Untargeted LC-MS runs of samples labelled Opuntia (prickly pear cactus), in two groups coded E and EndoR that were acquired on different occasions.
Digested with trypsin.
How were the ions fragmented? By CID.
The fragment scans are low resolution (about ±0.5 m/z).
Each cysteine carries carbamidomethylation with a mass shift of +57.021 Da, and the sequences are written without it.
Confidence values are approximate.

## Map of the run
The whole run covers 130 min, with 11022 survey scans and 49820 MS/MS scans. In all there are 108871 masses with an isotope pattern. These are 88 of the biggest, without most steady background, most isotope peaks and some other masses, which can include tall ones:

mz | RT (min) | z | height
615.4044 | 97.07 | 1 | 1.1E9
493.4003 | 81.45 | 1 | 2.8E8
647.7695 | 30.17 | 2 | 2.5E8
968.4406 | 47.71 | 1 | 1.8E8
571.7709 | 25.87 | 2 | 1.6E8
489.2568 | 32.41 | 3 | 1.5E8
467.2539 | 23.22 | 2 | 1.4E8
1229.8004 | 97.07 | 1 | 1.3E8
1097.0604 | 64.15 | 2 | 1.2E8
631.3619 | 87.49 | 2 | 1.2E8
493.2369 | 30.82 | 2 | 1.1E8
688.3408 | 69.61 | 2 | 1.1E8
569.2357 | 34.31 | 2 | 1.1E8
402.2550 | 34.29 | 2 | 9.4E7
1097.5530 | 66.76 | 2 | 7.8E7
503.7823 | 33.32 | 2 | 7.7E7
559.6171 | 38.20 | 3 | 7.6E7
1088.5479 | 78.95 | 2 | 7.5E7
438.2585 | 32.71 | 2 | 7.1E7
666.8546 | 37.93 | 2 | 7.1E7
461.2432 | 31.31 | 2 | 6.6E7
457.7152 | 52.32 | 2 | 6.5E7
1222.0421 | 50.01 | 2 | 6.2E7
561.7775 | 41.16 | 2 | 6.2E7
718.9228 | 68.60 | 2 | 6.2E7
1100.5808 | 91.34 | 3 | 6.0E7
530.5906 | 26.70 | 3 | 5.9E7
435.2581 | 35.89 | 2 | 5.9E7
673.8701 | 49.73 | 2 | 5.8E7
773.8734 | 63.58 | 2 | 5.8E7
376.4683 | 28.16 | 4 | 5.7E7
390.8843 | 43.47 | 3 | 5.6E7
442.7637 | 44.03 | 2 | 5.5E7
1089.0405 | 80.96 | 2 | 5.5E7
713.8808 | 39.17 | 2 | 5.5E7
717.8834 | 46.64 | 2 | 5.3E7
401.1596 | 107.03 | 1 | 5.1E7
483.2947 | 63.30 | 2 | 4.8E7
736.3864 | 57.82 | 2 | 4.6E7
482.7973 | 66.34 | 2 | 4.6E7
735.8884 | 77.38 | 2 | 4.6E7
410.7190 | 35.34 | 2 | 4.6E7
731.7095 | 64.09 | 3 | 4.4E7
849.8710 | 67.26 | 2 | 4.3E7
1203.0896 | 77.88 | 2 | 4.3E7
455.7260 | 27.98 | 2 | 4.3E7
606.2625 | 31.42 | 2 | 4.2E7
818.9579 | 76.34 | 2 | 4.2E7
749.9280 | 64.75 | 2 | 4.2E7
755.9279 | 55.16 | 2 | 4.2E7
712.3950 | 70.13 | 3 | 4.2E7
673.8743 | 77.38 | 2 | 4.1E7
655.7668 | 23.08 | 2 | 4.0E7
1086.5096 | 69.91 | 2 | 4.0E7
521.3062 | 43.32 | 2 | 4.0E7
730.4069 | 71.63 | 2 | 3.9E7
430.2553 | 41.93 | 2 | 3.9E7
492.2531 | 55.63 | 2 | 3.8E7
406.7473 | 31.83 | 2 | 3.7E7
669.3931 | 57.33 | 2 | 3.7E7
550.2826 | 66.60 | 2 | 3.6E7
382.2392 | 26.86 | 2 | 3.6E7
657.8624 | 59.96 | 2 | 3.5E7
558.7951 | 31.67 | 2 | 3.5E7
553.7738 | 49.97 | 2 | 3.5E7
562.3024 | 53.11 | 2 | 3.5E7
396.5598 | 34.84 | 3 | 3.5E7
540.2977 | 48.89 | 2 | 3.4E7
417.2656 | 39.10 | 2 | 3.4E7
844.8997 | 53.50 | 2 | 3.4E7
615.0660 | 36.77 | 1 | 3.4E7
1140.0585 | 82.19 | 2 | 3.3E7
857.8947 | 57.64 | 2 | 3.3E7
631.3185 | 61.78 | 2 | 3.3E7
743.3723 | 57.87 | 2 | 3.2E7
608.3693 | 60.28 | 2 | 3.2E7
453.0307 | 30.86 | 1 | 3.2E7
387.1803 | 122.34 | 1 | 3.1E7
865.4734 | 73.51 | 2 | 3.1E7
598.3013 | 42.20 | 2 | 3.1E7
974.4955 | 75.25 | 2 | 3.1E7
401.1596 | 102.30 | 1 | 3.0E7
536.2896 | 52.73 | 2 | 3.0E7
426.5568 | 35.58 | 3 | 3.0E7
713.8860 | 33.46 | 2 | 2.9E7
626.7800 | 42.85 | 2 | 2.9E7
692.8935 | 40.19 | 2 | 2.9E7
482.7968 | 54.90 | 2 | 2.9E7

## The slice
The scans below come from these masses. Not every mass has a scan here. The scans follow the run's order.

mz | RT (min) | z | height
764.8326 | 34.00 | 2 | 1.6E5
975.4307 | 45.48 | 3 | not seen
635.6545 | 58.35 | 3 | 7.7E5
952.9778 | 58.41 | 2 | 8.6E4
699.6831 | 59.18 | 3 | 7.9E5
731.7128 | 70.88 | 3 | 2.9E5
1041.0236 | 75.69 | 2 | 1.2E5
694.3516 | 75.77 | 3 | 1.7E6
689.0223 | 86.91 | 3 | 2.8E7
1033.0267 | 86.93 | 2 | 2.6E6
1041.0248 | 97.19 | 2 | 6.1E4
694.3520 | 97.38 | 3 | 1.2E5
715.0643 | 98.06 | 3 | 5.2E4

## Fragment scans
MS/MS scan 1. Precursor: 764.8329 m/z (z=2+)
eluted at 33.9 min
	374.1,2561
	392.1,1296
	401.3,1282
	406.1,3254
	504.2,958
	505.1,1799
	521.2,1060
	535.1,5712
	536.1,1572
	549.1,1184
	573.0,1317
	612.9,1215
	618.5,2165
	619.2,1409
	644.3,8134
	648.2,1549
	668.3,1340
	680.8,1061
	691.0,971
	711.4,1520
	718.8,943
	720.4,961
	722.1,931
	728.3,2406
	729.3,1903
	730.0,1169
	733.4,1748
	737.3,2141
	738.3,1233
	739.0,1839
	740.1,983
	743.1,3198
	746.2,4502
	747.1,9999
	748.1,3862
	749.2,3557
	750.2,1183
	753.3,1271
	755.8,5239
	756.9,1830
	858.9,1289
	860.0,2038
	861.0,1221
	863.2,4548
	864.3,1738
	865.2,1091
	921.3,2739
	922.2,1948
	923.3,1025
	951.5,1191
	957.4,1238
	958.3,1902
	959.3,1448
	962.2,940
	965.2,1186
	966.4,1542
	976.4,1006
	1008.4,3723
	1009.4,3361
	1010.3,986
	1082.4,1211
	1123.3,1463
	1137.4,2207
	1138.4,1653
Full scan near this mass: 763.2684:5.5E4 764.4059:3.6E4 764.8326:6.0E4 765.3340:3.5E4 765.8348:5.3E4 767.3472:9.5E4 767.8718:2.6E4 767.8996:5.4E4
Likeliest peptide: EYVESGDTLEACR (confident, 99%)
Peak assignments:
	374.1,2561 [b3-H2O]
	392.1,1296 [b3]
	401.3,1282 [?]
	406.1,3254 [y3]
	504.2,958 [?]
	505.1,1799 [?]
	521.2,1060 [b4]
	535.1,5712 [y4]
	536.1,1572 [y4 isotope]
	549.1,1184 [?]
	573.0,1317 [?]
	612.9,1215 [?]
	618.5,2165 [?]
	619.2,1409 [?]
	644.3,8134 [?]
	648.2,1549 [y5]
	668.3,1340 [?]
	680.8,1061 [?]
	691.0,971 [?]
	711.4,1520 [?]
	718.8,943 [?]
	720.4,961 [?]
	722.1,931 [?]
	728.3,2406 [?]
	729.3,1903 [?]
	730.0,1169 [?]
	733.4,1748 [?]
	737.3,2141 [?]
	738.3,1233 [?]
	739.0,1839 [?]
	740.1,983 [?]
	743.1,3198 [?]
	746.2,4502 [?]
	747.1,9999 [?]
	748.1,3862 [?]
	749.2,3557 [?]
	750.2,1183 [?]
	753.3,1271 [?]
	755.8,5239 [p-H2O^2+]
	756.9,1830 [?]
	858.9,1289 [?]
	860.0,2038 [?]
	861.0,1221 [?]
	863.2,4548 [b8-H2O]
	864.3,1738 [?]
	865.2,1091 [?]
	921.3,2739 [y8]
	922.2,1948 [y8 isotope]
	923.3,1025 [?]
	951.5,1191 [?]
	957.4,1238 [?]
	958.3,1902 [?]
	959.3,1448 [?]
	962.2,940 [?]
	965.2,1186 [?]
	966.4,1542 [?]
	976.4,1006 [b9-H2O]
	1008.4,3723 [y9]
	1009.4,3361 [?]
	1010.3,986 [?]
	1082.4,1211 [?]
	1123.3,1463 [b10]
	1137.4,2207 [y10]
	1138.4,1653 [y10 isotope]

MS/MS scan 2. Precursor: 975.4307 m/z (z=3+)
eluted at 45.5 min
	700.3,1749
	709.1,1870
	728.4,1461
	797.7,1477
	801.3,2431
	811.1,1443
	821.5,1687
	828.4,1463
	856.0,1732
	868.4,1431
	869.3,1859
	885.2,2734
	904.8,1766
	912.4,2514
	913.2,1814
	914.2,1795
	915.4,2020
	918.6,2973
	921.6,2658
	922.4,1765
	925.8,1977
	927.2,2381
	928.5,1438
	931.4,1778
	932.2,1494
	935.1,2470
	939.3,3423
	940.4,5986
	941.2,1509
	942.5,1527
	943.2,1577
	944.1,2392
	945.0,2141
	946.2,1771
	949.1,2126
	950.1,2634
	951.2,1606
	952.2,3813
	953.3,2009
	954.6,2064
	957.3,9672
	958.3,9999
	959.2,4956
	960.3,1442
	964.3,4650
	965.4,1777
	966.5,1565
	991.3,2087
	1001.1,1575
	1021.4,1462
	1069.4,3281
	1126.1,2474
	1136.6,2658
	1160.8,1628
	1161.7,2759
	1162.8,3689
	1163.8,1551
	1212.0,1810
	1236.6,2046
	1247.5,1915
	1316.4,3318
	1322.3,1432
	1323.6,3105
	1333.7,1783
Likeliest peptide: GDVCATAIHDFEGDQTYSEKPGHDFK (confident, 99%)
Peak assignments:
	700.3,1749 [y6]
	709.1,1870 [?]
	728.4,1461 [?]
	797.7,1477 [?]
	801.3,2431 [?]
	811.1,1443 [?]
	821.5,1687 [?]
	828.4,1463 [y7]
	856.0,1732 [?]
	868.4,1431 [?]
	869.3,1859 [?]
	885.2,2734 [?]
	904.8,1766 [?]
	912.4,2514 [?]
	913.2,1814 [?]
	914.2,1795 [?]
	915.4,2020 [?]
	918.6,2973 [?]
	921.6,2658 [?]
	922.4,1765 [?]
	925.8,1977 [?]
	927.2,2381 [?]
	928.5,1438 [?]
	931.4,1778 [?]
	932.2,1494 [?]
	935.1,2470 [?]
	939.3,3423 [?]
	940.4,5986 [?]
	941.2,1509 [?]
	942.5,1527 [?]
	943.2,1577 [y16^2+]
	944.1,2392 [?]
	945.0,2141 [?]
	946.2,1771 [?]
	949.1,2126 [?]
	950.1,2634 [?]
	951.2,1606 [?]
	952.2,3813 [?]
	953.3,2009 [?]
	954.6,2064 [?]
	957.3,9672 [y8]
	958.3,9999 [?]
	959.2,4956 [?]
	960.3,1442 [?]
	964.3,4650 [?]
	965.4,1777 [?]
	966.5,1565 [?]
	991.3,2087 [?]
	1001.1,1575 [?]
	1021.4,1462 [?]
	1069.4,3281 [y18^2+]
	1126.1,2474 [?]
	1136.6,2658 [?]
	1160.8,1628 [?]
	1161.7,2759 [?]
	1162.8,3689 [?]
	1163.8,1551 [?]
	1212.0,1810 [?]
	1236.6,2046 [?]
	1247.5,1915 [?]
	1316.4,3318 [b12 or b24^2+]
	1322.3,1432 [?]
	1323.6,3105 [?]
	1333.7,1783 [?]

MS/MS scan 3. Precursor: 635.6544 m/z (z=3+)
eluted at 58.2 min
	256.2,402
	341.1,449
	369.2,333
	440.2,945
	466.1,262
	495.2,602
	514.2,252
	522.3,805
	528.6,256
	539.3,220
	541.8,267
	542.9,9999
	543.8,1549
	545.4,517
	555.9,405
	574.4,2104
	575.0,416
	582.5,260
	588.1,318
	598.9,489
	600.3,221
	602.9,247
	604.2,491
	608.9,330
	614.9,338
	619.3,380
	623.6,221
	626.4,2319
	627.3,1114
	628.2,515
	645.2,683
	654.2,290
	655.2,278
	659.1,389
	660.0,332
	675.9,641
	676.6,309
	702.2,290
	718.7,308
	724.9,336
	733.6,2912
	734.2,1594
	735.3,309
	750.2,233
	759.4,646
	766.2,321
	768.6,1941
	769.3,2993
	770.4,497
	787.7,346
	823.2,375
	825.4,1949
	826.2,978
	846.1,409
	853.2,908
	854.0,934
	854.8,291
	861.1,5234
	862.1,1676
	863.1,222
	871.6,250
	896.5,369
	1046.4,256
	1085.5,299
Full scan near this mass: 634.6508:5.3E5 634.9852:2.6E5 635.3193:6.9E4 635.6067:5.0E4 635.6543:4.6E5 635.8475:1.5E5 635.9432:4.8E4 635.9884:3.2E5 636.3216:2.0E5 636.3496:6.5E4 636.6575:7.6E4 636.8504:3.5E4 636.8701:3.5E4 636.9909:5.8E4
Likeliest peptide: LAALADVYVN(+0.98)DAFGTAHR (probable, 90%)
Peak assignments:
	256.2,402 [b3]
	341.1,449 [?]
	369.2,333 [b4]
	440.2,945 [b5]
	466.1,262 [?]
	495.2,602 [y9^2+]
	514.2,252 [?]
	522.3,805 [?]
	528.6,256 [?]
	539.3,220 [?]
	541.8,267 [?]
	542.9,9999 [?]
	543.8,1549 [?]
	545.4,517 [?]
	555.9,405 [?]
	574.4,2104 [?]
	575.0,416 [?]
	582.5,260 [?]
	588.1,318 [?]
	598.9,489 [?]
	600.3,221 [?]
	602.9,247 [?]
	604.2,491 [?]
	608.9,330 [?]
	614.9,338 [?]
	619.3,380 [?]
	623.6,221 [?]
	626.4,2319 [y11^2+ or a7]
	627.3,1114 [?]
	628.2,515 [?]
	645.2,683 [?]
	654.2,290 [?]
	655.2,278 [?]
	659.1,389 [?]
	660.0,332 [?]
	675.9,641 [y12^2+]
	676.6,309 [?]
	702.2,290 [?]
	718.7,308 [?]
	724.9,336 [?]
	733.6,2912 [y13^2+]
	734.2,1594 [?]
	735.3,309 [?]
	750.2,233 [?]
	759.4,646 [y7]
	766.2,321 [?]
	768.6,1941 [?]
	769.3,2993 [y14^2+]
	770.4,497 [?]
	787.7,346 [?]
	823.2,375 [?]
	825.4,1949 [y15^2+]
	826.2,978 [?]
	846.1,409 [?]
	853.2,908 [?]
	854.0,934 [?]
	854.8,291 [?]
	861.1,5234 [y16^2+]
	862.1,1676 [?]
	863.1,222 [?]
	871.6,250 [?]
	896.5,369 [y17^2+]
	1046.4,256 [?]
	1085.5,299 [?]

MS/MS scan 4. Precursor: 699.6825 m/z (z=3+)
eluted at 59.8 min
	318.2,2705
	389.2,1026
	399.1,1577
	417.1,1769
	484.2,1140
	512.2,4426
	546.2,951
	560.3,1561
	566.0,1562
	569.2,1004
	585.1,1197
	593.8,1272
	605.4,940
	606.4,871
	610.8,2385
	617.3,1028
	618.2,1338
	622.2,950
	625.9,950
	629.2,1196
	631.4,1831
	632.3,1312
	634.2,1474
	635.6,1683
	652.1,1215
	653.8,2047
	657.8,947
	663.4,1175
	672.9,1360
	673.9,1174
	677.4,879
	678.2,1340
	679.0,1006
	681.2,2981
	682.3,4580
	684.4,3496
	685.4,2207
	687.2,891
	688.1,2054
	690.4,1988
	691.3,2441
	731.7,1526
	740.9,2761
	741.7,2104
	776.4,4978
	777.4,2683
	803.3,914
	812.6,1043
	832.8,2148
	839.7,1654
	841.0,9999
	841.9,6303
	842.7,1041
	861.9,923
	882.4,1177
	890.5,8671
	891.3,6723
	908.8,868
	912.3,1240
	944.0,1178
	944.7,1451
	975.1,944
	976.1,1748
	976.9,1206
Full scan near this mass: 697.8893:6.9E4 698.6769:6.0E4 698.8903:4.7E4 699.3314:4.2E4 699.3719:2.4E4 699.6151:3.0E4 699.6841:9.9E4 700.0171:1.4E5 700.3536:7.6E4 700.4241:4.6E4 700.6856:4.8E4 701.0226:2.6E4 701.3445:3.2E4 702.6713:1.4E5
Likeliest peptide: FGIVEALM(+15.99)TTVHSM(+15.99)TATQK (confident, 98%)
Peak assignments:
	318.2,2705 [b3]
	389.2,1026 [?]
	399.1,1577 [?]
	417.1,1769 [?]
	484.2,1140 [?]
	512.2,4426 [?]
	546.2,951 [b5]
	560.3,1561 [y10^2+]
	566.0,1562 [?]
	569.2,1004 [?]
	585.1,1197 [?]
	593.8,1272 [?]
	605.4,940 [?]
	606.4,871 [?]
	610.8,2385 [y11^2+]
	617.3,1028 [b6]
	618.2,1338 [?]
	622.2,950 [?]
	625.9,950 [?]
	629.2,1196 [?]
	631.4,1831 [?]
	632.3,1312 [?]
	634.2,1474 [?]
	635.6,1683 [?]
	652.1,1215 [?]
	653.8,2047 [?]
	657.8,947 [?]
	663.4,1175 [?]
	672.9,1360 [?]
	673.9,1174 [?]
	677.4,879 [y6-H2O]
	678.2,1340 [?]
	679.0,1006 [?]
	681.2,2981 [?]
	682.3,4580 [?]
	684.4,3496 [y12^2+]
	685.4,2207 [?]
	687.2,891 [?]
	688.1,2054 [?]
	690.4,1988 [?]
	691.3,2441 [?]
	731.7,1526 [?]
	740.9,2761 [y13^2+]
	741.7,2104 [?]
	776.4,4978 [y14^2+]
	777.4,2683 [?]
	803.3,914 [?]
	812.6,1043 [?]
	832.8,2148 [?]
	839.7,1654 [?]
	841.0,9999 [y15^2+]
	841.9,6303 [?]
	842.7,1041 [?]
	861.9,923 [?]
	882.4,1177 [?]
	890.5,8671 [y16^2+]
	891.3,6723 [?]
	908.8,868 [?]
	912.3,1240 [?]
	944.0,1178 [?]
	944.7,1451 [?]
	975.1,944 [?]
	976.1,1748 [?]
	976.9,1206 [?]

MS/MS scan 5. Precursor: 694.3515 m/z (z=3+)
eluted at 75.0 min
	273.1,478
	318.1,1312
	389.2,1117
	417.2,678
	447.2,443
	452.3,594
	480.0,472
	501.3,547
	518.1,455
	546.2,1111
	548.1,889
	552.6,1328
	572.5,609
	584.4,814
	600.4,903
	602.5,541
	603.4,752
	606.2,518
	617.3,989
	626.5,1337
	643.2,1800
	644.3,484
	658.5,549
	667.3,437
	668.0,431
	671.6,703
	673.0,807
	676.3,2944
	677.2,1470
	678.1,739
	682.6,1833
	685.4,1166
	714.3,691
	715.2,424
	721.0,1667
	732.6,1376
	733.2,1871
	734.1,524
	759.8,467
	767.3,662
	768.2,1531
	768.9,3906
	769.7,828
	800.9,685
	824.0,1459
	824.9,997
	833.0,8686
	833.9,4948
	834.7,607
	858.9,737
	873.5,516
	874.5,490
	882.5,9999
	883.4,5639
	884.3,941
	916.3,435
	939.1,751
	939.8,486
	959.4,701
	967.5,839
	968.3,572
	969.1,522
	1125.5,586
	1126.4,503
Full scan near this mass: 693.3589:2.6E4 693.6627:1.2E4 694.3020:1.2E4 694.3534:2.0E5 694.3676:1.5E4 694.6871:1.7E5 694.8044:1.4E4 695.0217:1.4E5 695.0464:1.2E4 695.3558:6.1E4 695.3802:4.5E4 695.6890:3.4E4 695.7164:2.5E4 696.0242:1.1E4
Compared with scan 4, the neutral mass is about 15.99 Da lighter. Shared peaks include scan 4's b3, b5 and b6. Shifted by that mass, divided by the ion's charge: scan 4's y10^2+ to 552.6, y12^2+ to 676.3, y13^2+ to 733.2, y14^2+ to 768.2, y15^2+ to 833.0.
Likeliest peptide: FGIVEALM(+15.99)TTVHSMTATQK (probable, 95%)
Peak assignments:
	273.1,478 [?]
	318.1,1312 [b3]
	389.2,1117 [a4]
	417.2,678 [b4]
	447.2,443 [y4]
	452.3,594 [y8^2+]
	480.0,472 [?]
	501.3,547 [?]
	518.1,455 [?]
	546.2,1111 [b5]
	548.1,889 [y5]
	552.6,1328 [y10^2+]
	572.5,609 [?]
	584.4,814 [?]
	600.4,903 [?]
	602.5,541 [?]
	603.4,752 [?]
	606.2,518 [?]
	617.3,989 [b6]
	626.5,1337 [y17^3+]
	643.2,1800 [?]
	644.3,484 [?]
	658.5,549 [b12^2+]
	667.3,437 [?]
	668.0,431 [?]
	671.6,703 [?]
	673.0,807 [?]
	676.3,2944 [y12^2+]
	677.2,1470 [?]
	678.1,739 [?]
	682.6,1833 [?]
	685.4,1166 [?]
	714.3,691 [?]
	715.2,424 [?]
	721.0,1667 [?]
	732.6,1376 [?]
	733.2,1871 [y13^2+]
	734.1,524 [?]
	759.8,467 [?]
	767.3,662 [b14^2+]
	768.2,1531 [y14^2+]
	768.9,3906 [?]
	769.7,828 [?]
	800.9,685 [?]
	824.0,1459 [y15-H2O^2+]
	824.9,997 [?]
	833.0,8686 [y15^2+]
	833.9,4948 [?]
	834.7,607 [?]
	858.9,737 [?]
	873.5,516 [?]
	874.5,490 [?]
	882.5,9999 [y16^2+]
	883.4,5639 [?]
	884.3,941 [?]
	916.3,435 [?]
	939.1,751 [y17^2+]
	939.8,486 [?]
	959.4,701 [?]
	967.5,839 [y18^2+]
	968.3,572 [?]
	969.1,522 [?]
	1125.5,586 [?]
	1126.4,503 [?]

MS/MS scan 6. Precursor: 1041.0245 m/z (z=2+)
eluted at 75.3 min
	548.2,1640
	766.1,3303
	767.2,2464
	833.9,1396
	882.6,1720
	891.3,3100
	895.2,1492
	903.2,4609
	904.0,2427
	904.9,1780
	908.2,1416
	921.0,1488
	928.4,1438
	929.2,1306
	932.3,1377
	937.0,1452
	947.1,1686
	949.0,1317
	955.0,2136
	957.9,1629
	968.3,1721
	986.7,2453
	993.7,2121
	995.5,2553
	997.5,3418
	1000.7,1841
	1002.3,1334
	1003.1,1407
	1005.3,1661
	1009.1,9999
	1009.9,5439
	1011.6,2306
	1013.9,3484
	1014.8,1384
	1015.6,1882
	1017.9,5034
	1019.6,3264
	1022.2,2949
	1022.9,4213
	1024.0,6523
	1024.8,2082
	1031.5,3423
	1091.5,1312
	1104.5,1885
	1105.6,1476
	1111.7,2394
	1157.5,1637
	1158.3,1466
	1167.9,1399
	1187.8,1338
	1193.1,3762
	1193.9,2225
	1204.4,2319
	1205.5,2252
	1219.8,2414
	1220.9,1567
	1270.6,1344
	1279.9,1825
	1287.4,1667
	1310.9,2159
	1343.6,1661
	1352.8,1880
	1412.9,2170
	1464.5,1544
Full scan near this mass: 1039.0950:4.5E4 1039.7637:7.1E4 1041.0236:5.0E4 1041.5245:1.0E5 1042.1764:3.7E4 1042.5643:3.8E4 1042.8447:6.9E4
Likeliest peptide: FGIVEALM(+15.99)TTVHSMTATQK (probable, 90%)
Peak assignments:
	548.2,1640 [y5]
	766.1,3303 [y7]
	767.2,2464 [?]
	833.9,1396 [?]
	882.6,1720 [y16^2+]
	891.3,3100 [?]
	895.2,1492 [?]
	903.2,4609 [y8]
	904.0,2427 [?]
	904.9,1780 [?]
	908.2,1416 [?]
	921.0,1488 [?]
	928.4,1438 [?]
	929.2,1306 [?]
	932.3,1377 [?]
	937.0,1452 [?]
	947.1,1686 [?]
	949.0,1317 [?]
	955.0,2136 [?]
	957.9,1629 [?]
	968.3,1721 [?]
	986.7,2453 [?]
	993.7,2121 [?]
	995.5,2553 [?]
	997.5,3418 [?]
	1000.7,1841 [?]
	1002.3,1334 [y9]
	1003.1,1407 [?]
	1005.3,1661 [?]
	1009.1,9999 [?]
	1009.9,5439 [?]
	1011.6,2306 [?]
	1013.9,3484 [?]
	1014.8,1384 [?]
	1015.6,1882 [?]
	1017.9,5034 [?]
	1019.6,3264 [?]
	1022.2,2949 [?]
	1022.9,4213 [?]
	1024.0,6523 [?]
	1024.8,2082 [?]
	1031.5,3423 [p-H2O^2+]
	1091.5,1312 [?]
	1104.5,1885 [?]
	1105.6,1476 [?]
	1111.7,2394 [?]
	1157.5,1637 [?]
	1158.3,1466 [?]
	1167.9,1399 [?]
	1187.8,1338 [?]
	1193.1,3762 [?]
	1193.9,2225 [?]
	1204.4,2319 [y11]
	1205.5,2252 [?]
	1219.8,2414 [?]
	1220.9,1567 [?]
	1270.6,1344 [?]
	1279.9,1825 [?]
	1287.4,1667 [?]
	1310.9,2159 [?]
	1343.6,1661 [?]
	1352.8,1880 [?]
	1412.9,2170 [?]
	1464.5,1544 [y13]

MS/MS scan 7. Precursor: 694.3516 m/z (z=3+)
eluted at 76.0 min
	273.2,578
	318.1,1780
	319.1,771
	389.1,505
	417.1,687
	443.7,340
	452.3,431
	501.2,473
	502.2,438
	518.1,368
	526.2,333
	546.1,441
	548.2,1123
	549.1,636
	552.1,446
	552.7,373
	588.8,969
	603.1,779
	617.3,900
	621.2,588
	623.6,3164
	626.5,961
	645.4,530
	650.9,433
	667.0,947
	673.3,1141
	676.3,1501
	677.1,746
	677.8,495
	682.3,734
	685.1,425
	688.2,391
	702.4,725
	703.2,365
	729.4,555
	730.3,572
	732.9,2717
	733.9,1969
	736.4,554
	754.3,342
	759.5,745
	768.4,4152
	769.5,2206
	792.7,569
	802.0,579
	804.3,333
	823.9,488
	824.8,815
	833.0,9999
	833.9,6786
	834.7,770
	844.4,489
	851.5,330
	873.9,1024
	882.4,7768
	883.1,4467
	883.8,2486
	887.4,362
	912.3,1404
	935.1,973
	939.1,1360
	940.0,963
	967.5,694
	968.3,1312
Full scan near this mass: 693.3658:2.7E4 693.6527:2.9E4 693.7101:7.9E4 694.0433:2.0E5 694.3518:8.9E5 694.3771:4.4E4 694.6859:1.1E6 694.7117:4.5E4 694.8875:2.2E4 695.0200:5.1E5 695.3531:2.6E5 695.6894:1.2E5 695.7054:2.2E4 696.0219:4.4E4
The same precursor as scan 5. The peaks in common include scan 5's y12^2+, y13^2+, y14^2+, y15^2+, y16^2+, y17^2+, y17^3+ and y18^2+.
Likeliest peptide: FGIVEALM(+15.99)TTVHSMTATQK (probable, 90%); alternatively FGIVEALMTTVHSM(+15.99)TATQK (unlikely, 10%)
Peak assignments under the best match:
	273.2,578 [?]
	318.1,1780 [b3]
	319.1,771 [?]
	389.1,505 [?]
	417.1,687 [b4]
	443.7,340 [?]
	452.3,431 [?]
	501.2,473 [?]
	502.2,438 [?]
	518.1,368 [?]
	526.2,333 [?]
	546.1,441 [b5]
	548.2,1123 [y5]
	549.1,636 [?]
	552.1,446 [?]
	552.7,373 [?]
	588.8,969 [y16^3+]
	603.1,779 [?]
	617.3,900 [b6]
	621.2,588 [?]
	623.6,3164 [?]
	626.5,961 [y17^3+]
	645.4,530 [?]
	650.9,433 [?]
	667.0,947 [?]
	673.3,1141 [?]
	676.3,1501 [y12^2+]
	677.1,746 [?]
	677.8,495 [?]
	682.3,734 [?]
	685.1,425 [?]
	688.2,391 [?]
	702.4,725 [?]
	703.2,365 [?]
	729.4,555 [?]
	730.3,572 [b7]
	732.9,2717 [y13^2+]
	733.9,1969 [?]
	736.4,554 [?]
	754.3,342 [?]
	759.5,745 [?]
	768.4,4152 [y14^2+]
	769.5,2206 [?]
	792.7,569 [?]
	802.0,579 [?]
	804.3,333 [?]
	823.9,488 [?]
	824.8,815 [?]
	833.0,9999 [y15^2+]
	833.9,6786 [?]
	834.7,770 [?]
	844.4,489 [?]
	851.5,330 [?]
	873.9,1024 [?]
	882.4,7768 [y16^2+]
	883.1,4467 [?]
	883.8,2486 [?]
	887.4,362 [?]
	912.3,1404 [?]
	935.1,973 [?]
	939.1,1360 [y17^2+]
	940.0,963 [?]
	967.5,694 [y18^2+]
	968.3,1312 [b18^2+]

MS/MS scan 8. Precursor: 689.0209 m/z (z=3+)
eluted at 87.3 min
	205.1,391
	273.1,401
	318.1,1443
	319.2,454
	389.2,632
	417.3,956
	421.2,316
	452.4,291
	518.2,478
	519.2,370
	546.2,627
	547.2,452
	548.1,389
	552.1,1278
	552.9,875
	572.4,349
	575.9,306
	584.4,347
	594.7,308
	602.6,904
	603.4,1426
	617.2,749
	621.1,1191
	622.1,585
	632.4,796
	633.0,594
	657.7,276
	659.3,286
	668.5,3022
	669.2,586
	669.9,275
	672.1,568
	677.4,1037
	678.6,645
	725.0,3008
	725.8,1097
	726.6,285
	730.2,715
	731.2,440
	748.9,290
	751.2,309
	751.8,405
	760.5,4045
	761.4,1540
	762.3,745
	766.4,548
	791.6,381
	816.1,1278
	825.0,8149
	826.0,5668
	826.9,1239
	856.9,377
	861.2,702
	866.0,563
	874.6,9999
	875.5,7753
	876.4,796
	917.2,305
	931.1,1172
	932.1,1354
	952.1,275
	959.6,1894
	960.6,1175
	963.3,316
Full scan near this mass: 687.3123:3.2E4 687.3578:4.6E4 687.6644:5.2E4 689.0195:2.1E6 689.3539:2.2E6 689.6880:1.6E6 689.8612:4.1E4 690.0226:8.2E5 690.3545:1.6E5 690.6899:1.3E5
Against scan 5, this peptide measures about 15.99 Da lighter. Shared peaks include scan 5's b3, b4, b5 and b6. Moved by the same mass, divided by the ion's charge: scan 5's y12^2+ to 668.5, y13^2+ to 725.0, y14^2+ to 760.5, y15^2+ to 825.0, y16^2+ to 874.6.
Likeliest peptide: FGIVEALMTTVHSMTATQK (confident, 99%)
Peak assignments:
	205.1,391 [b2]
	273.1,401 [?]
	318.1,1443 [b3]
	319.2,454 [?]
	389.2,632 [?]
	417.3,956 [b4]
	421.2,316 [?]
	452.4,291 [?]
	518.2,478 [?]
	519.2,370 [?]
	546.2,627 [b5]
	547.2,452 [?]
	548.1,389 [?]
	552.1,1278 [y10^2+]
	552.9,875 [?]
	572.4,349 [?]
	575.9,306 [?]
	584.4,347 [?]
	594.7,308 [?]
	602.6,904 [y11^2+]
	603.4,1426 [?]
	617.2,749 [b6]
	621.1,1191 [y17^3+]
	622.1,585 [?]
	632.4,796 [?]
	633.0,594 [?]
	657.7,276 [?]
	659.3,286 [?]
	668.5,3022 [y12^2+]
	669.2,586 [?]
	669.9,275 [?]
	672.1,568 [?]
	677.4,1037 [?]
	678.6,645 [?]
	725.0,3008 [y13^2+]
	725.8,1097 [?]
	726.6,285 [?]
	730.2,715 [?]
	731.2,440 [?]
	748.9,290 [?]
	751.2,309 [?]
	751.8,405 [?]
	760.5,4045 [y14^2+]
	761.4,1540 [?]
	762.3,745 [?]
	766.4,548 [y7]
	791.6,381 [?]
	816.1,1278 [y15-H2O^2+]
	825.0,8149 [y15^2+]
	826.0,5668 [?]
	826.9,1239 [?]
	856.9,377 [?]
	861.2,702 [?]
	866.0,563 [?]
	874.6,9999 [y16^2+]
	875.5,7753 [?]
	876.4,796 [?]
	917.2,305 [?]
	931.1,1172 [y17^2+]
	932.1,1354 [?]
	952.1,275 [?]
	959.6,1894 [y18^2+]
	960.6,1175 [?]
	963.3,316 [?]

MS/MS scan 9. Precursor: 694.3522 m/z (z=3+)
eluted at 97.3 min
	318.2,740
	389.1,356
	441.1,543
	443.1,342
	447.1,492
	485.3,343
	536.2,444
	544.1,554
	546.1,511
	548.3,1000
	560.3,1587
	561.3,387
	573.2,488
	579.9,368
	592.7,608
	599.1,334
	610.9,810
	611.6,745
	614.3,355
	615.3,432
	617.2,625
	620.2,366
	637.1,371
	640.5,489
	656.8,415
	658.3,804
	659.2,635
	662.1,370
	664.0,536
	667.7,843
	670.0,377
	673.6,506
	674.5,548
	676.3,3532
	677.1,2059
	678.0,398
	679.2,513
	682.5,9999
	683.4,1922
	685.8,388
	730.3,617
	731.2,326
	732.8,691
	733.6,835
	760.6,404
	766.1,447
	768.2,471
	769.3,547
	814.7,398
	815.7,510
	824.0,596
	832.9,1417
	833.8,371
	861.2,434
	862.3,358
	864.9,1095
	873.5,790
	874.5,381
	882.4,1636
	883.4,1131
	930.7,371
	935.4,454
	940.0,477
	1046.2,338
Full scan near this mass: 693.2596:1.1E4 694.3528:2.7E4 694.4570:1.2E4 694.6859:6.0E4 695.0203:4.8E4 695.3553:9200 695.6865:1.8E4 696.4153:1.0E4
The same precursor as scan 7, but 21 min later. A modification may sit on another residue here, which would move the fragments between the two sites. Shared peaks include that scan's b3, b6, b7, y5, y12^2+, y13^2+, y15^2+ and y16^2+.
Likeliest peptide: FGIVEALMTTVHSM(+15.99)TATQK (possible, 55%); alternatively FGIVEALM(+15.99)TTVHSMTATQK (unlikely, 30%); alternatively FGIVEALMTTVH(+15.99)SMTATQK (unlikely, 10%)
Peak assignments under the best match:
	318.2,740 [b3]
	389.1,356 [?]
	441.1,543 [?]
	443.1,342 [?]
	447.1,492 [y4]
	485.3,343 [?]
	536.2,444 [?]
	544.1,554 [?]
	546.1,511 [?]
	548.3,1000 [y5]
	560.3,1587 [y10^2+]
	561.3,387 [?]
	573.2,488 [?]
	579.9,368 [?]
	592.7,608 [?]
	599.1,334 [?]
	610.9,810 [y11^2+]
	611.6,745 [?]
	614.3,355 [?]
	615.3,432 [?]
	617.2,625 [b6]
	620.2,366 [?]
	637.1,371 [?]
	640.5,489 [?]
	656.8,415 [?]
	658.3,804 [?]
	659.2,635 [?]
	662.1,370 [?]
	664.0,536 [?]
	667.7,843 [y12-NH3^2+ or y12-H2O^2+]
	670.0,377 [?]
	673.6,506 [?]
	674.5,548 [?]
	676.3,3532 [y12^2+]
	677.1,2059 [?]
	678.0,398 [?]
	679.2,513 [?]
	682.5,9999 [?]
	683.4,1922 [?]
	685.8,388 [?]
	730.3,617 [b7]
	731.2,326 [b7 isotope]
	732.8,691 [y13^2+]
	733.6,835 [?]
	760.6,404 [?]
	766.1,447 [?]
	768.2,471 [?]
	769.3,547 [?]
	814.7,398 [?]
	815.7,510 [?]
	824.0,596 [?]
	832.9,1417 [y15^2+]
	833.8,371 [?]
	861.2,434 [?]
	862.3,358 [?]
	864.9,1095 [?]
	873.5,790 [?]
	874.5,381 [?]
	882.4,1636 [y16^2+]
	883.4,1131 [?]
	930.7,371 [?]
	935.4,454 [?]
	940.0,477 [?]
	1046.2,338 [?]

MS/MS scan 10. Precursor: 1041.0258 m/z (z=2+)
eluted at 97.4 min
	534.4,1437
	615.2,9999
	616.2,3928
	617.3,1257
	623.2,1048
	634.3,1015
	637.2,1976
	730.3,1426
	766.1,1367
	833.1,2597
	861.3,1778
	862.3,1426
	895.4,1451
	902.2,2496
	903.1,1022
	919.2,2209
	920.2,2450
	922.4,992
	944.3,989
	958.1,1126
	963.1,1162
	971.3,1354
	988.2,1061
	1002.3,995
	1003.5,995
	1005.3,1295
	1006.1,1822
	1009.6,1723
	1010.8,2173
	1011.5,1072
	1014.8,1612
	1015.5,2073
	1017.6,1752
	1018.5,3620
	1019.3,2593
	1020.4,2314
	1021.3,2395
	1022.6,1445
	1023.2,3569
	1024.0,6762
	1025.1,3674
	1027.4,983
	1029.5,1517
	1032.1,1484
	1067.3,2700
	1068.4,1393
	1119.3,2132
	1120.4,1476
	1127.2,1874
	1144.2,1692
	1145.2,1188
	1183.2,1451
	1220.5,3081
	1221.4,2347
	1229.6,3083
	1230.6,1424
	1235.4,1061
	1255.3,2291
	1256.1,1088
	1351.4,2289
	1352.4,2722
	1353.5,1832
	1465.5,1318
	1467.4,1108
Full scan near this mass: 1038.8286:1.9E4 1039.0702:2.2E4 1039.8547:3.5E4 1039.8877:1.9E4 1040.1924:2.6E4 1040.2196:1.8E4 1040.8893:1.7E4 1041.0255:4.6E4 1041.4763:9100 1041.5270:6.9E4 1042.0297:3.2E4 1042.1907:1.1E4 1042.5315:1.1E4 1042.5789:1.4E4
Likeliest peptide: FGIVEALMTTVHSM(+15.99)TATQK (probable, 90%)
Peak assignments:
	534.4,1437 [?]
	615.2,9999 [?]
	616.2,3928 [?]
	617.3,1257 [?]
	623.2,1048 [?]
	634.3,1015 [?]
	637.2,1976 [?]
	730.3,1426 [b7]
	766.1,1367 [?]
	833.1,2597 [?]
	861.3,1778 [b8]
	862.3,1426 [?]
	895.4,1451 [?]
	902.2,2496 [y8-NH3]
	903.1,1022 [y8-NH3 isotope]
	919.2,2209 [y8]
	920.2,2450 [?]
	922.4,992 [?]
	944.3,989 [b9-H2O]
	958.1,1126 [?]
	963.1,1162 [?]
	971.3,1354 [?]
	988.2,1061 [?]
	1002.3,995 [?]
	1003.5,995 [?]
	1005.3,1295 [?]
	1006.1,1822 [?]
	1009.6,1723 [?]
	1010.8,2173 [?]
	1011.5,1072 [?]
	1014.8,1612 [?]
	1015.5,2073 [?]
	1017.6,1752 [?]
	1018.5,3620 [y9]
	1019.3,2593 [y9 isotope]
	1020.4,2314 [?]
	1021.3,2395 [?]
	1022.6,1445 [?]
	1023.2,3569 [?]
	1024.0,6762 [?]
	1025.1,3674 [?]
	1027.4,983 [?]
	1029.5,1517 [?]
	1032.1,1484 [p-H2O^2+]
	1067.3,2700 [?]
	1068.4,1393 [?]
	1119.3,2132 [y10]
	1120.4,1476 [y10 isotope]
	1127.2,1874 [?]
	1144.2,1692 [?]
	1145.2,1188 [?]
	1183.2,1451 [?]
	1220.5,3081 [y11]
	1221.4,2347 [y11 isotope]
	1229.6,3083 [?]
	1230.6,1424 [?]
	1235.4,1061 [?]
	1255.3,2291 [?]
	1256.1,1088 [?]
	1351.4,2289 [y12]
	1352.4,2722 [?]
	1353.5,1832 [?]
	1465.5,1318 [?]
	1467.4,1108 [?]

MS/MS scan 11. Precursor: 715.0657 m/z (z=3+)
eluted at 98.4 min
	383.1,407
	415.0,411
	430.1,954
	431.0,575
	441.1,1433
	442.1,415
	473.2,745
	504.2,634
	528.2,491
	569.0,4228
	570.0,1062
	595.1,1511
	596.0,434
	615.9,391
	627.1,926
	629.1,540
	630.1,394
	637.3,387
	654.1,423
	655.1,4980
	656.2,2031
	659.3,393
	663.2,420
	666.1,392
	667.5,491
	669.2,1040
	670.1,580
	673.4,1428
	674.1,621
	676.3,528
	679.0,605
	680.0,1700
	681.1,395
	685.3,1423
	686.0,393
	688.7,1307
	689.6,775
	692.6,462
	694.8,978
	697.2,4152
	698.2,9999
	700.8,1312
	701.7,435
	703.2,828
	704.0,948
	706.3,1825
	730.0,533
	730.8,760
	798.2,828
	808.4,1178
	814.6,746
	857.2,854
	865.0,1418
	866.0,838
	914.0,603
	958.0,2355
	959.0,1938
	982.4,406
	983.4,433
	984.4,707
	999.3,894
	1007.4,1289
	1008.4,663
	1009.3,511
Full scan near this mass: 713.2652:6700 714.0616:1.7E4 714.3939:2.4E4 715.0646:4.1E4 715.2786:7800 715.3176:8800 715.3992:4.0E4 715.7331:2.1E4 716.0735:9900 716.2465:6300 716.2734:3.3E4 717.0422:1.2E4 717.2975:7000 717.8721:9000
Likeliest peptide: DLGEIRPILPQLLDEFFK (confident, 99%)
Peak assignments:
	383.1,407 [?]
	415.0,411 [b4]
	430.1,954 [?]
	431.0,575 [?]
	441.1,1433 [y3]
	442.1,415 [y3 isotope]
	473.2,745 [?]
	504.2,634 [b9^2+]
	528.2,491 [b5]
	569.0,4228 [y9^2+]
	570.0,1062 [?]
	595.1,1511 [?]
	596.0,434 [?]
	615.9,391 [?]
	627.1,926 [?]
	629.1,540 [?]
	630.1,394 [?]
	637.3,387 [?]
	654.1,423 [?]
	655.1,4980 [?]
	656.2,2031 [?]
	659.3,393 [?]
	663.2,420 [?]
	666.1,392 [?]
	667.5,491 [?]
	669.2,1040 [?]
	670.1,580 [?]
	673.4,1428 [?]
	674.1,621 [?]
	676.3,528 [?]
	679.0,605 [?]
	680.0,1700 [?]
	681.1,395 [?]
	685.3,1423 [y5]
	686.0,393 [?]
	688.7,1307 [?]
	689.6,775 [?]
	692.6,462 [?]
	694.8,978 [?]
	697.2,4152 [?]
	698.2,9999 [?]
	700.8,1312 [?]
	701.7,435 [?]
	703.2,828 [?]
	704.0,948 [?]
	706.3,1825 [?]
	730.0,533 [?]
	730.8,760 [?]
	798.2,828 [y6]
	808.4,1178 [y13^2+]
	814.6,746 [?]
	857.2,854 [?]
	865.0,1418 [y14^2+]
	866.0,838 [?]
	914.0,603 [?]
	958.0,2355 [y16^2+]
	959.0,1938 [?]
	982.4,406 [?]
	983.4,433 [?]
	984.4,707 [?]
	999.3,894 [b17^2+]
	1007.4,1289 [b9]
	1008.4,663 [b9 isotope]
	1009.3,511 [?]

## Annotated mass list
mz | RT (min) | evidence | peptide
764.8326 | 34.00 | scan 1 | EYVESGDTLEACR
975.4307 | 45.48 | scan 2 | GDVCATAIHDFEGDQTYSEKPGHDFK
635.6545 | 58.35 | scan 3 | LAALADVYVN(+0.98)DAFGTAHR
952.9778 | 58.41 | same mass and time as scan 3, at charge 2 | LAALADVYVN(+0.98)DAFGTAHR
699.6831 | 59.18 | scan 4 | FGIVEALM(+15.99)TTVHSM(+15.99)TATQK
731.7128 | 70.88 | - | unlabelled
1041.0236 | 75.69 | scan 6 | FGIVEALM(+15.99)TTVHSMTATQK
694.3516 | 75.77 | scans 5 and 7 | FGIVEALM(+15.99)TTVHSMTATQK
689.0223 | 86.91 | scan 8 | FGIVEALMTTVHSMTATQK
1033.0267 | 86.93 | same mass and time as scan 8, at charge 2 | FGIVEALMTTVHSMTATQK
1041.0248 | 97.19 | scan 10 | FGIVEALMTTVHSM(+15.99)TATQK
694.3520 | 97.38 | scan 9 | FGIVEALMTTVHSM(+15.99)TATQK (site uncertain)
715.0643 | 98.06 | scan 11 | DLGEIRPILPQLLDEFFK